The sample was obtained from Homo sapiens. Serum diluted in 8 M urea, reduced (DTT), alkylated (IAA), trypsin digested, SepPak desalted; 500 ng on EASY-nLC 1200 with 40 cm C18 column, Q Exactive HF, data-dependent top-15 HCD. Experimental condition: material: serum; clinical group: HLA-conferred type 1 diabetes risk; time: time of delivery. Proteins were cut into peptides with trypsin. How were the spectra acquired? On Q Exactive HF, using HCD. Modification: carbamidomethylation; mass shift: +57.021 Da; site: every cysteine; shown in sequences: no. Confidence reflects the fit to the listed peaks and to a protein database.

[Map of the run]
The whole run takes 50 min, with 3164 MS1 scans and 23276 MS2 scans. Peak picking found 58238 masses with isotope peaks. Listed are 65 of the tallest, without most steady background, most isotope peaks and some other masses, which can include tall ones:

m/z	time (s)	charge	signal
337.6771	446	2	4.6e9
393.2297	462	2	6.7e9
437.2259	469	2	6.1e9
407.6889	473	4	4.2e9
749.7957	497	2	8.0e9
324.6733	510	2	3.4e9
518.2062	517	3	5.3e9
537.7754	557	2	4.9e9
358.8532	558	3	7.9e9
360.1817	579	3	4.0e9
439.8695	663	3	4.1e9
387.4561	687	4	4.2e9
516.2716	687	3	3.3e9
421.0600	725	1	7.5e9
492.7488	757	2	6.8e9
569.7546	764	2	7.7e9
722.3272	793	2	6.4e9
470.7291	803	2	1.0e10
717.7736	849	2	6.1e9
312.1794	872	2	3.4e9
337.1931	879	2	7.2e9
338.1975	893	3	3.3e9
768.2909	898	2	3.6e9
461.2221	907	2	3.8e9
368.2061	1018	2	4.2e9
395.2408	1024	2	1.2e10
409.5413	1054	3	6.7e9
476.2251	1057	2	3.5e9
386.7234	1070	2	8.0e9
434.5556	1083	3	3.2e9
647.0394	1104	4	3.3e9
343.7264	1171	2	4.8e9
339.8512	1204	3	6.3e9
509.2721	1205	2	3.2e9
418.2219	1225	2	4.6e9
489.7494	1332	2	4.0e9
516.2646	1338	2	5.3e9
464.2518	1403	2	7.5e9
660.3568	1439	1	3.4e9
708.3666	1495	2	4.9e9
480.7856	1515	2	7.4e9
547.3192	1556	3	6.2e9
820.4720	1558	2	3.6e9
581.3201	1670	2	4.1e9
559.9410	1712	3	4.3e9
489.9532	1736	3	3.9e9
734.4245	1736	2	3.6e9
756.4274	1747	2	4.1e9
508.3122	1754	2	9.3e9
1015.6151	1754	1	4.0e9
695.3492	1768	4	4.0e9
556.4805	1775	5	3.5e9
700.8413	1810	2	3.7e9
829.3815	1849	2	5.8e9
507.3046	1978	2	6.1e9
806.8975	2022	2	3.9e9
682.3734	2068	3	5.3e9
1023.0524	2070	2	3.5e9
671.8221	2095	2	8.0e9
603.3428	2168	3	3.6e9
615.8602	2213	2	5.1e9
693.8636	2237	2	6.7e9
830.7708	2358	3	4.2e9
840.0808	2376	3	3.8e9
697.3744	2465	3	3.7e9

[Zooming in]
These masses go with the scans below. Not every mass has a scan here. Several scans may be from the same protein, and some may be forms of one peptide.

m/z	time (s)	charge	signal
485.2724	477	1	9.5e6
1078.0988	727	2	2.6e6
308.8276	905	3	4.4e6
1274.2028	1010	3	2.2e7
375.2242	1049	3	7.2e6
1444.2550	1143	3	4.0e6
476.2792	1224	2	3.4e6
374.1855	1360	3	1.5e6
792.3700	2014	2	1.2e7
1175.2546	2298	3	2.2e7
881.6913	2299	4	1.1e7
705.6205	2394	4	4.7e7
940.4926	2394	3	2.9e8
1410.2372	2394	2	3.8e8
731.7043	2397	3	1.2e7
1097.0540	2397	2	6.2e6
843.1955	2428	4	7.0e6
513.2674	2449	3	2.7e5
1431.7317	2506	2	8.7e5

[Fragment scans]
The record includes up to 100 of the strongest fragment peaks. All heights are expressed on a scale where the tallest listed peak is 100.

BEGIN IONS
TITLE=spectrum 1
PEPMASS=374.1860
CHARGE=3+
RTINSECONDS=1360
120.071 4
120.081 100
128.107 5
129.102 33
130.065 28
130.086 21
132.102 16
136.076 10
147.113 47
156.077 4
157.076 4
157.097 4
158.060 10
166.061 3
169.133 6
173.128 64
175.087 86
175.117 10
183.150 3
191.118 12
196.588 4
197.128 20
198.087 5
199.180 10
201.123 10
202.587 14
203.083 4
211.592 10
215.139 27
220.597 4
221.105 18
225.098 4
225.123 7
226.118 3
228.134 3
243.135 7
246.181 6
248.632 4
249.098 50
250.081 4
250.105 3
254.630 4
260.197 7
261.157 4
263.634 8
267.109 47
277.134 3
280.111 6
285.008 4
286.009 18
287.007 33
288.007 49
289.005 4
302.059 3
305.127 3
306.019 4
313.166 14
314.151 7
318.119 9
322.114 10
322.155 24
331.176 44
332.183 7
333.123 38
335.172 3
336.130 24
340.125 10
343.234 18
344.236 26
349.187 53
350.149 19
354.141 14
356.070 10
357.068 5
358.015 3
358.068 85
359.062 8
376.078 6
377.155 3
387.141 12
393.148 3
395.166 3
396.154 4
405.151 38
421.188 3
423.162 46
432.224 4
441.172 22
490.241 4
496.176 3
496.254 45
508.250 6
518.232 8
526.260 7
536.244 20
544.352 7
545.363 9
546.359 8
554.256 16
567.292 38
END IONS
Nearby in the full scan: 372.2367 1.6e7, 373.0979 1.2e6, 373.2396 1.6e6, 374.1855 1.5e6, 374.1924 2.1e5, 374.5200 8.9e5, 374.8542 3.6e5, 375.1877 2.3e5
Sequence: EHSSLAFW(ox)K
Match confidence: 90%
Other contenders: n/a
Protein: Beta-2-glycoprotein 1 (APOH, P02749)
Peak annotations:
120.08 immonium F
129.10 y1-H2O+
130.09 y1-NH3+
147.11 y1+
248.63 y3++
249.10 b2-H2O+
267.11 b2+
331.18 y2-H2O+
336.13 b3-H2O+
349.19 y2+
354.14 b3+
421.19 int(AFW(ox))
423.16 b4-H2O+
441.17 b4+
496.25 y3+
526.26 a5+
536.24 b5-H2O+
554.26 b5+
567.29 y4+

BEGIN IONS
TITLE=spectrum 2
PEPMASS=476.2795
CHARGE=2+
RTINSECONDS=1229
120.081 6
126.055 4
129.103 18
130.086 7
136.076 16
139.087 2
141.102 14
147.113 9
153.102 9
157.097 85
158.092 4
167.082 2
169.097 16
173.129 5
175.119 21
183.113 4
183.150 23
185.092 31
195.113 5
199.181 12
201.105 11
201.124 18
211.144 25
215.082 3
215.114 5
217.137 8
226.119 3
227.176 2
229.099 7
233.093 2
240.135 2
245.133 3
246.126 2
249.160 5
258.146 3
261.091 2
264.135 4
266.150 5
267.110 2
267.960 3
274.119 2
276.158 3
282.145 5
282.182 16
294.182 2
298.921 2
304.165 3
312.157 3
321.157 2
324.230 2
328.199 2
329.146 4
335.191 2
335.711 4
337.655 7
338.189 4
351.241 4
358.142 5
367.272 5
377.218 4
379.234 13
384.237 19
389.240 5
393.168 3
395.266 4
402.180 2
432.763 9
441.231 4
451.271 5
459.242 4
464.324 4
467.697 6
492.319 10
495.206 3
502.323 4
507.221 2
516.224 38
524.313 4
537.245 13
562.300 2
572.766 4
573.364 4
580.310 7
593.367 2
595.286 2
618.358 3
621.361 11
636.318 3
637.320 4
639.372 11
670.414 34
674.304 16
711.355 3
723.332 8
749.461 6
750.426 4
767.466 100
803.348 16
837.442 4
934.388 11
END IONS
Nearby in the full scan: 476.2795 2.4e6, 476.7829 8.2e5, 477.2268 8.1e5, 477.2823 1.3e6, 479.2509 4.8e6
Sequence: SPPPALLEK
Match confidence: 99%
Other contenders: n/a
Protein: Beta-Ala-His dipeptidase (CNDP1, Q96KN2)
Peak annotations:
129.10 y1-H2O+
130.09 y1-NH3+
147.11 y1+
157.10 a2+
167.08 b2-H2O+
185.09 b2+
258.15 y2-H2O+
264.14 b3-H2O+
266.15 int(PPA)
276.16 y2+
282.15 b3+
282.18 int(PAL)
335.71 y6++
379.23 int(PPAL)
384.24 y7++
389.24 y3+
395.27 int(PALL)
432.76 y8++
492.32 int(PPALL)
502.32 y4+
524.31 int(PALLE)
573.36 y5+
621.36 int(PPALLE)
670.41 y6+
749.46 y7-H2O+
767.47 y7+

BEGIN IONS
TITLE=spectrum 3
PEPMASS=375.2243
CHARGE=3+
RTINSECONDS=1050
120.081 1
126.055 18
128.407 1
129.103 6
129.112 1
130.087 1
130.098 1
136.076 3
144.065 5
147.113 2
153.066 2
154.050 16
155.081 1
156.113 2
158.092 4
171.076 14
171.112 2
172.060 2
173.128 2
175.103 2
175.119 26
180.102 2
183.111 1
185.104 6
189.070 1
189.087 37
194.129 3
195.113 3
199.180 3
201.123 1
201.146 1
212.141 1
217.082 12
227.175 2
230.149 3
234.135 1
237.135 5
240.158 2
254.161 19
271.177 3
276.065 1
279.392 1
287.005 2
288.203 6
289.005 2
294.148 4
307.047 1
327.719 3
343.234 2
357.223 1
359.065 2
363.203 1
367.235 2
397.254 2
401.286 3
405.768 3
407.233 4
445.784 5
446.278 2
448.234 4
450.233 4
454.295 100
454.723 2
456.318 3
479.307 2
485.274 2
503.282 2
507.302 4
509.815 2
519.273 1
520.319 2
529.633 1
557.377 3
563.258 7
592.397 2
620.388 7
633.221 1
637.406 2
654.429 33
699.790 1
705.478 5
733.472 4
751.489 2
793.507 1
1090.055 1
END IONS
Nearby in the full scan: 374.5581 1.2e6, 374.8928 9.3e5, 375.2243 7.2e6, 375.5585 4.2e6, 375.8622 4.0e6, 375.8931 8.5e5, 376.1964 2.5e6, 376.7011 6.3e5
Sequence: SEPRPGVLLR
Match confidence: 99%
Other contenders: n/a
Protein: Coagulation factor VII (F7, P08709)
Peak annotations:
129.11 immonium R
155.08 int(PG)
158.09 y1-NH3+
175.12 y1+
189.09 a2+
199.18 int(LL-CO)
201.15 y3++
217.08 b2+
227.18 int(LL)
254.16 int(PR)
271.18 y2-NH3+
288.20 y2+
327.72 y6++
367.24 int(PGVL)
397.25 y7-NH3++
401.29 y3+
405.77 y7++
445.78 y8-NH3++
454.30 y8++
507.30 int(PRPGV)
509.82 y9-H2O++
557.38 y5+
620.39 int(PRPGVL)
637.41 y6-NH3+
654.43 y6+
793.51 y7-NH3+

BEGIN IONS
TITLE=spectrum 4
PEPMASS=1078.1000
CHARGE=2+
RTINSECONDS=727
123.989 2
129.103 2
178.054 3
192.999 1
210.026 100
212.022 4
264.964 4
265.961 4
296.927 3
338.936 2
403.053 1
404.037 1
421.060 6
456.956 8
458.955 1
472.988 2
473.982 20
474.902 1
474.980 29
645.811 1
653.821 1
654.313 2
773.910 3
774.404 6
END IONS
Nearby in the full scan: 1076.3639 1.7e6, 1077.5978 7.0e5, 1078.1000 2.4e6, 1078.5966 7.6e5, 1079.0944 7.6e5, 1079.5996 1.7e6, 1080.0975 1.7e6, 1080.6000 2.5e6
Sequence: unknown

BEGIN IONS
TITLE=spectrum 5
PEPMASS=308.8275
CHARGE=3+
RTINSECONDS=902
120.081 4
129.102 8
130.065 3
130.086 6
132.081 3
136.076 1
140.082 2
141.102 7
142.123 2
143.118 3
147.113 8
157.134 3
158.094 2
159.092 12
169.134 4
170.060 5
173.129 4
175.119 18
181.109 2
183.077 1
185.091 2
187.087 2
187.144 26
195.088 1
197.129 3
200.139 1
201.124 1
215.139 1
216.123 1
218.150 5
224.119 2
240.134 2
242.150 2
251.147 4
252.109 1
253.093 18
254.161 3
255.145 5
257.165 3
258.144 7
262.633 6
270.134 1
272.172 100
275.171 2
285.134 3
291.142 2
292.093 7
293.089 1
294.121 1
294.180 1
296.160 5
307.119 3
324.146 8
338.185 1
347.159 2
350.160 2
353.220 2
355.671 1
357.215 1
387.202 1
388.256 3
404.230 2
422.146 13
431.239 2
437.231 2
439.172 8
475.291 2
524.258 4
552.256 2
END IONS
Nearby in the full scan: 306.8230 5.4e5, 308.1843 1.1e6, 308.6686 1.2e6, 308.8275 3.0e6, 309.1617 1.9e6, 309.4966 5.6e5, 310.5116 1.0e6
Sequence: TLWHDPR
Match confidence: 99%
Other contenders: n/a
Protein: Thrombospondin-1 (THBS1, P07996) (or a close relative)
Peak annotations:
158.09 y1-NH3+
159.09 immonium W
175.12 y1+
187.14 a2+
197.13 b2-H2O+
215.14 b2+
253.09 int(HD)
254.16 y2-H2O+
255.15 y2-NH3+
262.63 y4++
272.17 y2+
324.15 int(WH)
347.16 y5-NH3++
355.67 y5++
387.20 y3+
437.23 int(LWH)
439.17 int(WHD)
524.26 y4+
552.26 int(LWHD)

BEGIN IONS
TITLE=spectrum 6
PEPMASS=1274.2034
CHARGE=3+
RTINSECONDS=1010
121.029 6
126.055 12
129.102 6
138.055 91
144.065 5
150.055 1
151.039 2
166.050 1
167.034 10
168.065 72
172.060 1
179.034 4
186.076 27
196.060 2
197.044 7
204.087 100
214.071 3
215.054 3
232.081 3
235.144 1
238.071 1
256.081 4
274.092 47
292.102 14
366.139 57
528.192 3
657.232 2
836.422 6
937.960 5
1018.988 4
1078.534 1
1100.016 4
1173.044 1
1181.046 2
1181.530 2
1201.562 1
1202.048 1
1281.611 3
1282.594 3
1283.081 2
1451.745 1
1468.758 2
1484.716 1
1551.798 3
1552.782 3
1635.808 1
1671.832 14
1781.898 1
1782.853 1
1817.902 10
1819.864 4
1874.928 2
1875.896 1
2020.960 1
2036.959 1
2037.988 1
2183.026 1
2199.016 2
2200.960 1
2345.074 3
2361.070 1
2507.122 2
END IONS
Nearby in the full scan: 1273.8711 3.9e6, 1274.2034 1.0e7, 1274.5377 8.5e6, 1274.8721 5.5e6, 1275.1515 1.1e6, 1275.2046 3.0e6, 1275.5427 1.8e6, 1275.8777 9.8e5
Sequence: unassigned

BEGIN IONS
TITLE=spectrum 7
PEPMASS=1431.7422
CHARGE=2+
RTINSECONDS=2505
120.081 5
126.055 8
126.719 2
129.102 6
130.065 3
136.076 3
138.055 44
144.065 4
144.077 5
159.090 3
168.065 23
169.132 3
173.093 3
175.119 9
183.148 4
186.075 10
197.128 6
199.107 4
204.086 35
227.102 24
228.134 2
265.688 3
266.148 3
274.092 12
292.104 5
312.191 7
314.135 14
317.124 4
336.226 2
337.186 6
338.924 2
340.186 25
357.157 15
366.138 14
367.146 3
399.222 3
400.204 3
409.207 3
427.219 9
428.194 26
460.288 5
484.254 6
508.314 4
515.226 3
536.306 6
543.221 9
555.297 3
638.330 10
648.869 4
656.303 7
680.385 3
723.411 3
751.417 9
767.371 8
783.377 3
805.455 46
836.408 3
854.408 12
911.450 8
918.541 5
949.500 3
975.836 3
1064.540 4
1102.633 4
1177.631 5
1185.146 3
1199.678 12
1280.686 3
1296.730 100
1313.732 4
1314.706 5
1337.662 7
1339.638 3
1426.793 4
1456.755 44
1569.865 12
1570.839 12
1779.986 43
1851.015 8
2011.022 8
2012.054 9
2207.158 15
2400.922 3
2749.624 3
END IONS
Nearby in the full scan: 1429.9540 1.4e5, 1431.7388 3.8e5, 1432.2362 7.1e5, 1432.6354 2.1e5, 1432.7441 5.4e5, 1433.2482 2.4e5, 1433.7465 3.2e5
Sequence: (carb)-WSPELPVCAPIICPPPSIPTFATLR
Match confidence: 90%
Other contenders: n/a
Protein: Beta-2-glycoprotein 1 (APOH, P02749)
Peak annotations:
120.08 immonium F
159.09 immonium W
169.13 int(PV-CO)
173.09 int(AT)
175.12 y1+
197.13 int(PV)
199.11 int(PT)
227.10 int(PE)
312.19 int(IPT)
314.14 int(SPE)
317.12 b2+
340.19 int(PEL)
357.16 int(PVC)
399.22 int(SIPT)
427.22 int(SPEL)
428.19 int(PVCA)
460.29 y4+
515.23 a4+
536.31 int(PELPV)
543.22 b4+
638.33 int(PVCAPI)
648.87 y12++
656.30 b5+
805.46 y7+
918.54 y8+
1102.63 y10+
1199.68 y11+
1296.73 y12+
1456.76 y13+
1569.87 y14+
1779.99 y16+
1851.02 y17+
2207.16 y20+

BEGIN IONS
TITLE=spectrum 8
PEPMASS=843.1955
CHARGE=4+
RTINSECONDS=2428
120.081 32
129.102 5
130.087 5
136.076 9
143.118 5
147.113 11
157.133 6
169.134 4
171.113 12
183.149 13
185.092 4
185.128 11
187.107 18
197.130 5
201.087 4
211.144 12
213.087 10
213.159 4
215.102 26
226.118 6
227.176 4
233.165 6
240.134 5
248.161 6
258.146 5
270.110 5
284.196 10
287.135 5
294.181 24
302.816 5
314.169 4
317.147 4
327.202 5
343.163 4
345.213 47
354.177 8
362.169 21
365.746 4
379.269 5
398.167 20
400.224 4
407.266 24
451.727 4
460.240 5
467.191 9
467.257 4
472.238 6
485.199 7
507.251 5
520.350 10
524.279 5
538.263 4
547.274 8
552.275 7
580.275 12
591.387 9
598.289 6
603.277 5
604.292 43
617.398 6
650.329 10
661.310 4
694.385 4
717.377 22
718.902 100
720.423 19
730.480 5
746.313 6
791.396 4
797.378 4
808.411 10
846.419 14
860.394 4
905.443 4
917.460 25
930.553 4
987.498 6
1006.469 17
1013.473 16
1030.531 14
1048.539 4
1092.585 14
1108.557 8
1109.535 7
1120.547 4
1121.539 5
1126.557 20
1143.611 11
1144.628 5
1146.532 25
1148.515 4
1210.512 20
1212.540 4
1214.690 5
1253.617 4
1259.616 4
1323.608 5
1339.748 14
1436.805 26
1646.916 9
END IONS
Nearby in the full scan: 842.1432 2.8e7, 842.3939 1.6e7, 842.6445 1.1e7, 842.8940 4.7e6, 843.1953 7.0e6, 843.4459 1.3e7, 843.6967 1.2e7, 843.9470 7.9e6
Sequence: VASVDMGPQQLPDGQSLPIPPVILAELGSDPTK
Match confidence: 99%
Other contenders: n/a
Protein: Beta-Ala-His dipeptidase (CNDP1, Q96KN2)
Peak annotations:
129.10 y1-H2O+
130.09 y1-NH3+
143.12 a2+
147.11 y1+
157.13 int(LA-CO)
169.13 int(PV-CO)
171.11 b2+
183.15 int(LP-CO)
185.09 int(PD-CO)
185.13 int(LA)
187.11 int(SV)
197.13 int(PV)
201.09 int(AE)
211.14 int(LP)
213.09 int(PD)
213.16 int(VI)
215.10 int(VD)
226.12 int(PQ)
227.18 int(IL)
240.13 b3-H2O+
248.16 y2+
258.15 b3+
270.11 int(PDG)
294.18 int(PPV)
314.17 int(LAE)
327.20 y3-H2O+
345.21 y3+
354.18 int(PQQ)
398.17 int(PDGQ)
407.27 int(IPPV)
460.24 y4+
467.26 int(PQQL)
472.24 b5+
485.20 int(PDGQS)
507.25 y10-NH3++
520.35 int(PPVIL)
547.27 y5+
591.39 int(PPVILA)
603.28 b6+
604.29 y6+
617.40 int(PIPPVI)
717.38 y7+
718.90 y14++
846.42 y8+
917.46 y9+
1013.47 b10+
1030.53 y10+
1108.56 b11-H2O+
1109.54 b11-NH3+
1126.56 b11+
1143.61 y11+
1339.75 y13+
1436.81 y14+
1646.92 y16+

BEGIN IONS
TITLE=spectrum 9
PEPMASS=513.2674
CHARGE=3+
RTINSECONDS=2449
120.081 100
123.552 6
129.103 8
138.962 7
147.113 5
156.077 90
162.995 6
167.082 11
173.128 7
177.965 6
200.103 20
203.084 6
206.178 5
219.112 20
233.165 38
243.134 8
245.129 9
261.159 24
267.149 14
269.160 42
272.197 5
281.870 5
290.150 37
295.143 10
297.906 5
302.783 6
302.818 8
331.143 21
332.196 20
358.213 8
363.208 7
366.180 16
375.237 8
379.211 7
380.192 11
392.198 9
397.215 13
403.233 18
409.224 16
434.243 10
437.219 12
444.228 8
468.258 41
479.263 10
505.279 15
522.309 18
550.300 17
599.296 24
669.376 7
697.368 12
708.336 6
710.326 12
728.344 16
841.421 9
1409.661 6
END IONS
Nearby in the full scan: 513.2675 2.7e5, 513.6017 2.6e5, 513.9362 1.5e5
Sequence: LFAAFFLEMAQLH
Match confidence: 99%
Other contenders: n/a
Protein: Beta-Ala-His dipeptidase (CNDP1, Q96KN2)
Peak annotations:
120.08 immonium F
156.08 y1+
200.10 int(AQ)
203.08 int(MA)
219.11 int(FA)
233.17 a2+
243.13 int(LE)
261.16 b2+
267.15 int(FF-CO)
269.16 y2+
290.15 int(FAA)
295.14 int(FF)
331.14 int(MAQ)
332.20 b3+
366.18 int(AFF)
375.24 a4+
379.21 y3-H2O+
380.19 y3-NH3+
397.22 y3+
403.23 b4+
437.22 int(FAAF)
444.23 int(MAQL)
468.26 y4+
479.26 int(AFFL)
522.31 a5+
550.30 b5+
599.30 y5+
669.38 a6+
697.37 b6+
710.33 y6-H2O+
728.34 y6+
841.42 y7+

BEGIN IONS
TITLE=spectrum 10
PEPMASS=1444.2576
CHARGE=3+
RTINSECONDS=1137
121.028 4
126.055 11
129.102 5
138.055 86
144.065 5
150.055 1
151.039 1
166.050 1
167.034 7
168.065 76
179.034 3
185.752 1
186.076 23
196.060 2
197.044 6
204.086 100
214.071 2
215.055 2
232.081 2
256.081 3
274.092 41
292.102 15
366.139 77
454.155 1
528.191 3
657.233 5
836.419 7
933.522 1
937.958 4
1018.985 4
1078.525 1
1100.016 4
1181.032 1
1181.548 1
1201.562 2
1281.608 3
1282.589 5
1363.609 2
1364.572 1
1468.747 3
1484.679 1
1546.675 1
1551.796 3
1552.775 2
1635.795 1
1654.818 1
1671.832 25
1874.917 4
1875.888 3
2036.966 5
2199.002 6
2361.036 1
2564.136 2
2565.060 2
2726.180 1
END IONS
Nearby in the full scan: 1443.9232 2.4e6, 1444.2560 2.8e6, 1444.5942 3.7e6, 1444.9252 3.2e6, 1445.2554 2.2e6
Sequence: no peptide assigned

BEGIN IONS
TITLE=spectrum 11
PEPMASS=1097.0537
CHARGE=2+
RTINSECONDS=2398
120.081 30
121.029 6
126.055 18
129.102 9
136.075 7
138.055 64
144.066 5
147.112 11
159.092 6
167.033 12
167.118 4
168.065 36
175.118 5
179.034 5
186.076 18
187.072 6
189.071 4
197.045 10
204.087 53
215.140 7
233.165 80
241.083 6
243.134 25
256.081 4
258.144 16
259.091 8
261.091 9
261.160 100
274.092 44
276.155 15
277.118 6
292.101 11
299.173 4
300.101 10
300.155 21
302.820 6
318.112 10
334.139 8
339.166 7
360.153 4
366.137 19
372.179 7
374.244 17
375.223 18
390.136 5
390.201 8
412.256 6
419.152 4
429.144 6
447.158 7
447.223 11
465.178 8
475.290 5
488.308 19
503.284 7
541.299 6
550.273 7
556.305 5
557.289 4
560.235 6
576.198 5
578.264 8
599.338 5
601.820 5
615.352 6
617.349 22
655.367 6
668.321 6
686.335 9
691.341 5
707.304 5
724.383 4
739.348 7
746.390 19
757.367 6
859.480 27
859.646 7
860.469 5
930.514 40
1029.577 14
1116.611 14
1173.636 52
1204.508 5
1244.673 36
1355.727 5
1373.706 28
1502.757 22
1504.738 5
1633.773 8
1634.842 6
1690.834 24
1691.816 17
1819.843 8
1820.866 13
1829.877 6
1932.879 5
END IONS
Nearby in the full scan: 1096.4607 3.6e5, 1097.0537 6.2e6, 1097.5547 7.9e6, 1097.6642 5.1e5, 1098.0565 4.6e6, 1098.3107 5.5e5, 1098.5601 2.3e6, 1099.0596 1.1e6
Sequence: FIIEGMEEAGSVALEELVEK
Match confidence: 99%
Other contenders: n/a
Protein: Beta-Ala-His dipeptidase (CNDP1, Q96KN2)
Peak annotations:
120.08 immonium F
129.10 y1-H2O+
147.11 y1+
187.07 int(EG)
189.07 int(GM)
215.14 int(IE-CO)
233.17 a2+
241.08 int(EE-H2O)
243.13 int(IE)
258.14 y2-H2O+
259.09 int(EE)
261.09 int(ME)
261.16 b2+
276.16 y2+
300.10 int(EGM-H2O)
300.16 int(IEG)
318.11 int(EGM)
372.18 int(LEE)
374.24 b3+
375.22 y3+
475.29 a4+
488.31 y4+
503.28 b4+
599.34 y5-H2O+
617.35 y5+
691.34 b6+
746.39 y6+
859.48 y7+
930.51 y8+
1029.58 y9+
1116.61 y10+
1173.64 y11+
1244.67 y12+
1373.71 y13+
1502.76 y14+
1690.83 y16+
1819.84 y17+

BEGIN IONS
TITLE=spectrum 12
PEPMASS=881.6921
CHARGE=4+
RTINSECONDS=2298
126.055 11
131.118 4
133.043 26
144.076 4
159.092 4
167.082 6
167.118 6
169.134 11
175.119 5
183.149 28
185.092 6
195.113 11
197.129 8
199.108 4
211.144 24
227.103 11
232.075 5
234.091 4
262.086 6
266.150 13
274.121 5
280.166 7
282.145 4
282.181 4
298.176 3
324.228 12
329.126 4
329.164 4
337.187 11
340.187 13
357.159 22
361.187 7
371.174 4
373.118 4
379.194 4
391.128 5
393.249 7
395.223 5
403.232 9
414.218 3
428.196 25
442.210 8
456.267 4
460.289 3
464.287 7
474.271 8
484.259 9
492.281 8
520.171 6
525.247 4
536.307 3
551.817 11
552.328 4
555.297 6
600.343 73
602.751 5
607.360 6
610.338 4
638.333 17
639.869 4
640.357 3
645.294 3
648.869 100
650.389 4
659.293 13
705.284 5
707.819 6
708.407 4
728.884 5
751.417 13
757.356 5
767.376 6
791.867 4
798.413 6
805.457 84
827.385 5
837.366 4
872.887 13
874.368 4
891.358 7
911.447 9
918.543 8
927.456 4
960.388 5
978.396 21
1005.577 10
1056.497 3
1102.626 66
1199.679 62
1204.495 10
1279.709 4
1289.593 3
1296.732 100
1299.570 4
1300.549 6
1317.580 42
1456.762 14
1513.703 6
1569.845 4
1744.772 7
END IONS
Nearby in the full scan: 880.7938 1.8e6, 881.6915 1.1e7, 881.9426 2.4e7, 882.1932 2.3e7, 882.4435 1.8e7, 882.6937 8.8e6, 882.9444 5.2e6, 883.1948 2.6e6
Relative to scan 7, the neutral mass is about 661.27 Da heavier. The peaks in common include that scan's y7+, y8+, y10+, y11+, y12+, y12++, y13+ and y14+. Moved by the same mass: that scan's b2+ to 978.40 (b8+ here), b4+ to 1204.50 (b10+ here), b5+ to 1317.58 (b11+ here).
Sequence: CTEEGKWSPELPVCAPIICPPPSIPTFATLR
Match confidence: 99%
Other contenders: n/a
Protein: Beta-2-glycoprotein 1 (APOH, P02749)
Peak annotations:
133.04 a1+
159.09 immonium W
167.08 int(SP-H2O)
167.12 int(PP-CO)
169.13 int(PV-CO)
175.12 y1+
183.15 int(LP-CO)
185.09 int(SP)
195.11 int(PP)
197.13 int(PV)
199.11 int(PT)
211.14 int(LP)
227.10 int(PE)
232.08 int(CA)
234.09 a2+
262.09 b2+
274.12 int(WS)
280.17 int(PSI-H2O)
282.15 int(PPS)
282.18 int(API)
298.18 int(PSI)
324.23 int(PII)
329.13 int(CAP)
340.19 int(PEL)
357.16 int(PVC)
371.17 int(WSP)
373.12 b3-H2O+
391.13 b3+
403.23 y7++
428.20 int(PVCA)
442.21 int(CAPI)
460.29 y4+
484.26 int(PIIC)
492.28 int(PPPSI)
520.17 b4+
525.25 int(PVCAP)
536.31 int(PELPV)
551.82 y10++
600.34 y11++
602.75 b10++
607.36 y5+
638.33 int(PVCAPI)
639.87 y12-H2O++
640.36 y12-NH3++
648.87 y12++
659.29 b11++
705.28 b6+
707.82 b12++
708.41 y6+
728.88 y13++
757.36 b13++
805.46 y7+
837.37 b14++
872.89 b15++
891.36 b7+
918.54 y8+
960.39 b8-H2O+
978.40 b8+
1005.58 y9+
1102.63 y10+
1199.68 y11+
1204.50 b10+
1279.71 y12-NH3+
1296.73 y12+
1299.57 b11-H2O+
1300.55 b11-NH3+
1317.58 b11+
1456.76 y13+
1513.70 b13+
1569.85 y14+
1744.77 b15+

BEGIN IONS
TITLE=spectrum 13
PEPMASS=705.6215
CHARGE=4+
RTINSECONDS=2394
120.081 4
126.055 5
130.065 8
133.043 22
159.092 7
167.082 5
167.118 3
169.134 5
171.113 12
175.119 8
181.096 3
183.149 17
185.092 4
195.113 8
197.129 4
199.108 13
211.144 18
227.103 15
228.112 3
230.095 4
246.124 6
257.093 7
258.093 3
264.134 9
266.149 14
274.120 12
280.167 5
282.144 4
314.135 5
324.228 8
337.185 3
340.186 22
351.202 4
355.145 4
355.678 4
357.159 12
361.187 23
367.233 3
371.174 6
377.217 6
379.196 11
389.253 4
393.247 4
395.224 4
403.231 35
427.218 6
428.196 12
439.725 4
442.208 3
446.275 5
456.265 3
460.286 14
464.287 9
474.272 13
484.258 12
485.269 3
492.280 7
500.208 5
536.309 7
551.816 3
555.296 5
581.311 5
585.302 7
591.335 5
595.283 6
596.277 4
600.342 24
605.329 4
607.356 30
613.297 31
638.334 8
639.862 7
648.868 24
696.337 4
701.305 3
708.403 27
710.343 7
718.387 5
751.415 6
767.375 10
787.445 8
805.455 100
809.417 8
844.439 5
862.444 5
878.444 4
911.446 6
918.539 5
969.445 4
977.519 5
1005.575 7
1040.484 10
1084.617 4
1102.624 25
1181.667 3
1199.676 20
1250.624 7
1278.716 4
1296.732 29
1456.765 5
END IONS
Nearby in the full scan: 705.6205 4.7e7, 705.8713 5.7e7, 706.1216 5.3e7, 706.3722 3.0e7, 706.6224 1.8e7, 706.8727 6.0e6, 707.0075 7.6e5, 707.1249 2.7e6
Against scan 7, the neutral mass is about 43.01 Da lighter. The peaks in common include that scan's y4+, y7+, y8+, y10+, y11+, y12+, y12++ and y13+. Shifted by that mass: scan 7's b5+ to 613.30.
Sequence: WSPELPVCAPIICPPPSIPTFATLR
Match confidence: 99%
Other contenders: n/a
Protein: Beta-2-glycoprotein 1 (APOH, P02749)
Peak annotations:
120.08 immonium F
133.04 immonium C(cam)
159.09 immonium W
167.08 int(SP-H2O)
167.12 int(PP-CO)
169.13 int(PV-CO)
171.11 int(PT-CO)
175.12 y1+
181.10 int(PT-H2O)
183.15 int(LP-CO)
185.09 int(SP)
195.11 int(PP)
197.13 int(PV)
199.11 int(PT)
211.14 int(LP)
227.10 int(PE)
230.10 int(CP-CO)
246.12 a2+
258.09 int(CP)
264.13 int(PPS-H2O)
274.12 b2+
282.14 int(PPS)
314.14 int(SPE)
324.23 int(PII)
340.19 int(PEL)
355.15 int(CPP)
357.16 int(PVC)
371.17 b3+
379.20 int(PPPS)
389.25 y3+
403.23 y7++
427.22 int(SPEL)
428.20 int(PVCA)
442.21 int(CAPI)
460.29 y4+
484.26 int(PIIC)
492.28 int(PPPSI)
536.31 int(PELPV)
551.82 y10++
581.31 int(PIICP)
585.30 a5+
591.34 y11-H2O++
595.28 b5-H2O+
600.34 y11++
607.36 y5+
613.30 b5+
638.33 int(PVCAPI)
639.86 y12-H2O++
648.87 y12++
696.34 int(PELPVC)
708.40 y6+
710.34 b6+
787.45 y7-H2O+
805.46 y7+
809.42 b7+
918.54 y8+
969.45 b8+
1005.58 y9+
1040.48 b9+
1084.62 y10-H2O+
1102.62 y10+
1181.67 y11-H2O+
1199.68 y11+
1250.62 b11+
1278.72 y12-H2O+
1296.73 y12+
1456.77 y13+

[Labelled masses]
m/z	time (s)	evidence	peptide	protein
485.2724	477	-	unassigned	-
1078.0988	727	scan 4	unassigned	-
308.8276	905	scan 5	TLWHDPR	THBS1 (or a close relative)
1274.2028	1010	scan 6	unassigned	-
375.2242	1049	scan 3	SEPRPGVLLR	F7
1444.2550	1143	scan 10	unassigned	-
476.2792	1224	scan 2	SPPPALLEK	CNDP1
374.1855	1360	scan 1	EHSSLAFW(ox)K	APOH
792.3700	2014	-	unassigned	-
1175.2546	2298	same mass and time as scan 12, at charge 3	CTEEGKWSPELPVCAPIICPPPSIPTFATLR	APOH
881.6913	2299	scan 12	CTEEGKWSPELPVCAPIICPPPSIPTFATLR	APOH
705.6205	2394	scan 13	WSPELPVCAPIICPPPSIPTFATLR	APOH
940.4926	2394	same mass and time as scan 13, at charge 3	WSPELPVCAPIICPPPSIPTFATLR	APOH
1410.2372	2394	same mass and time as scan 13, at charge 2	WSPELPVCAPIICPPPSIPTFATLR	APOH
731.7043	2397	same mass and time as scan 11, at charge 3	FIIEGMEEAGSVALEELVEK	CNDP1
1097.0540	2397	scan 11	FIIEGMEEAGSVALEELVEK	CNDP1
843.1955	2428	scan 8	VASVDMGPQQLPDGQSLPIPPVILAELGSDPTK	CNDP1
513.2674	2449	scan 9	LFAAFFLEMAQLH	CNDP1
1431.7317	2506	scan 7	(carb)-WSPELPVCAPIICPPPSIPTFATLR	APOH

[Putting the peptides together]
- Scans 1, 7, 12 and 13: 3 peptides of Beta-2-glycoprotein 1 (APOH, P02749). These scans cover residues 124-154 and 328-336 of its 345 residues.
- Scans 2, 8, 9 and 11: 4 peptides of Beta-Ala-His dipeptidase (CNDP1, Q96KN2). These scans cover residues 29-37, 92-124, 193-212 and 495-507 of its 507 residues.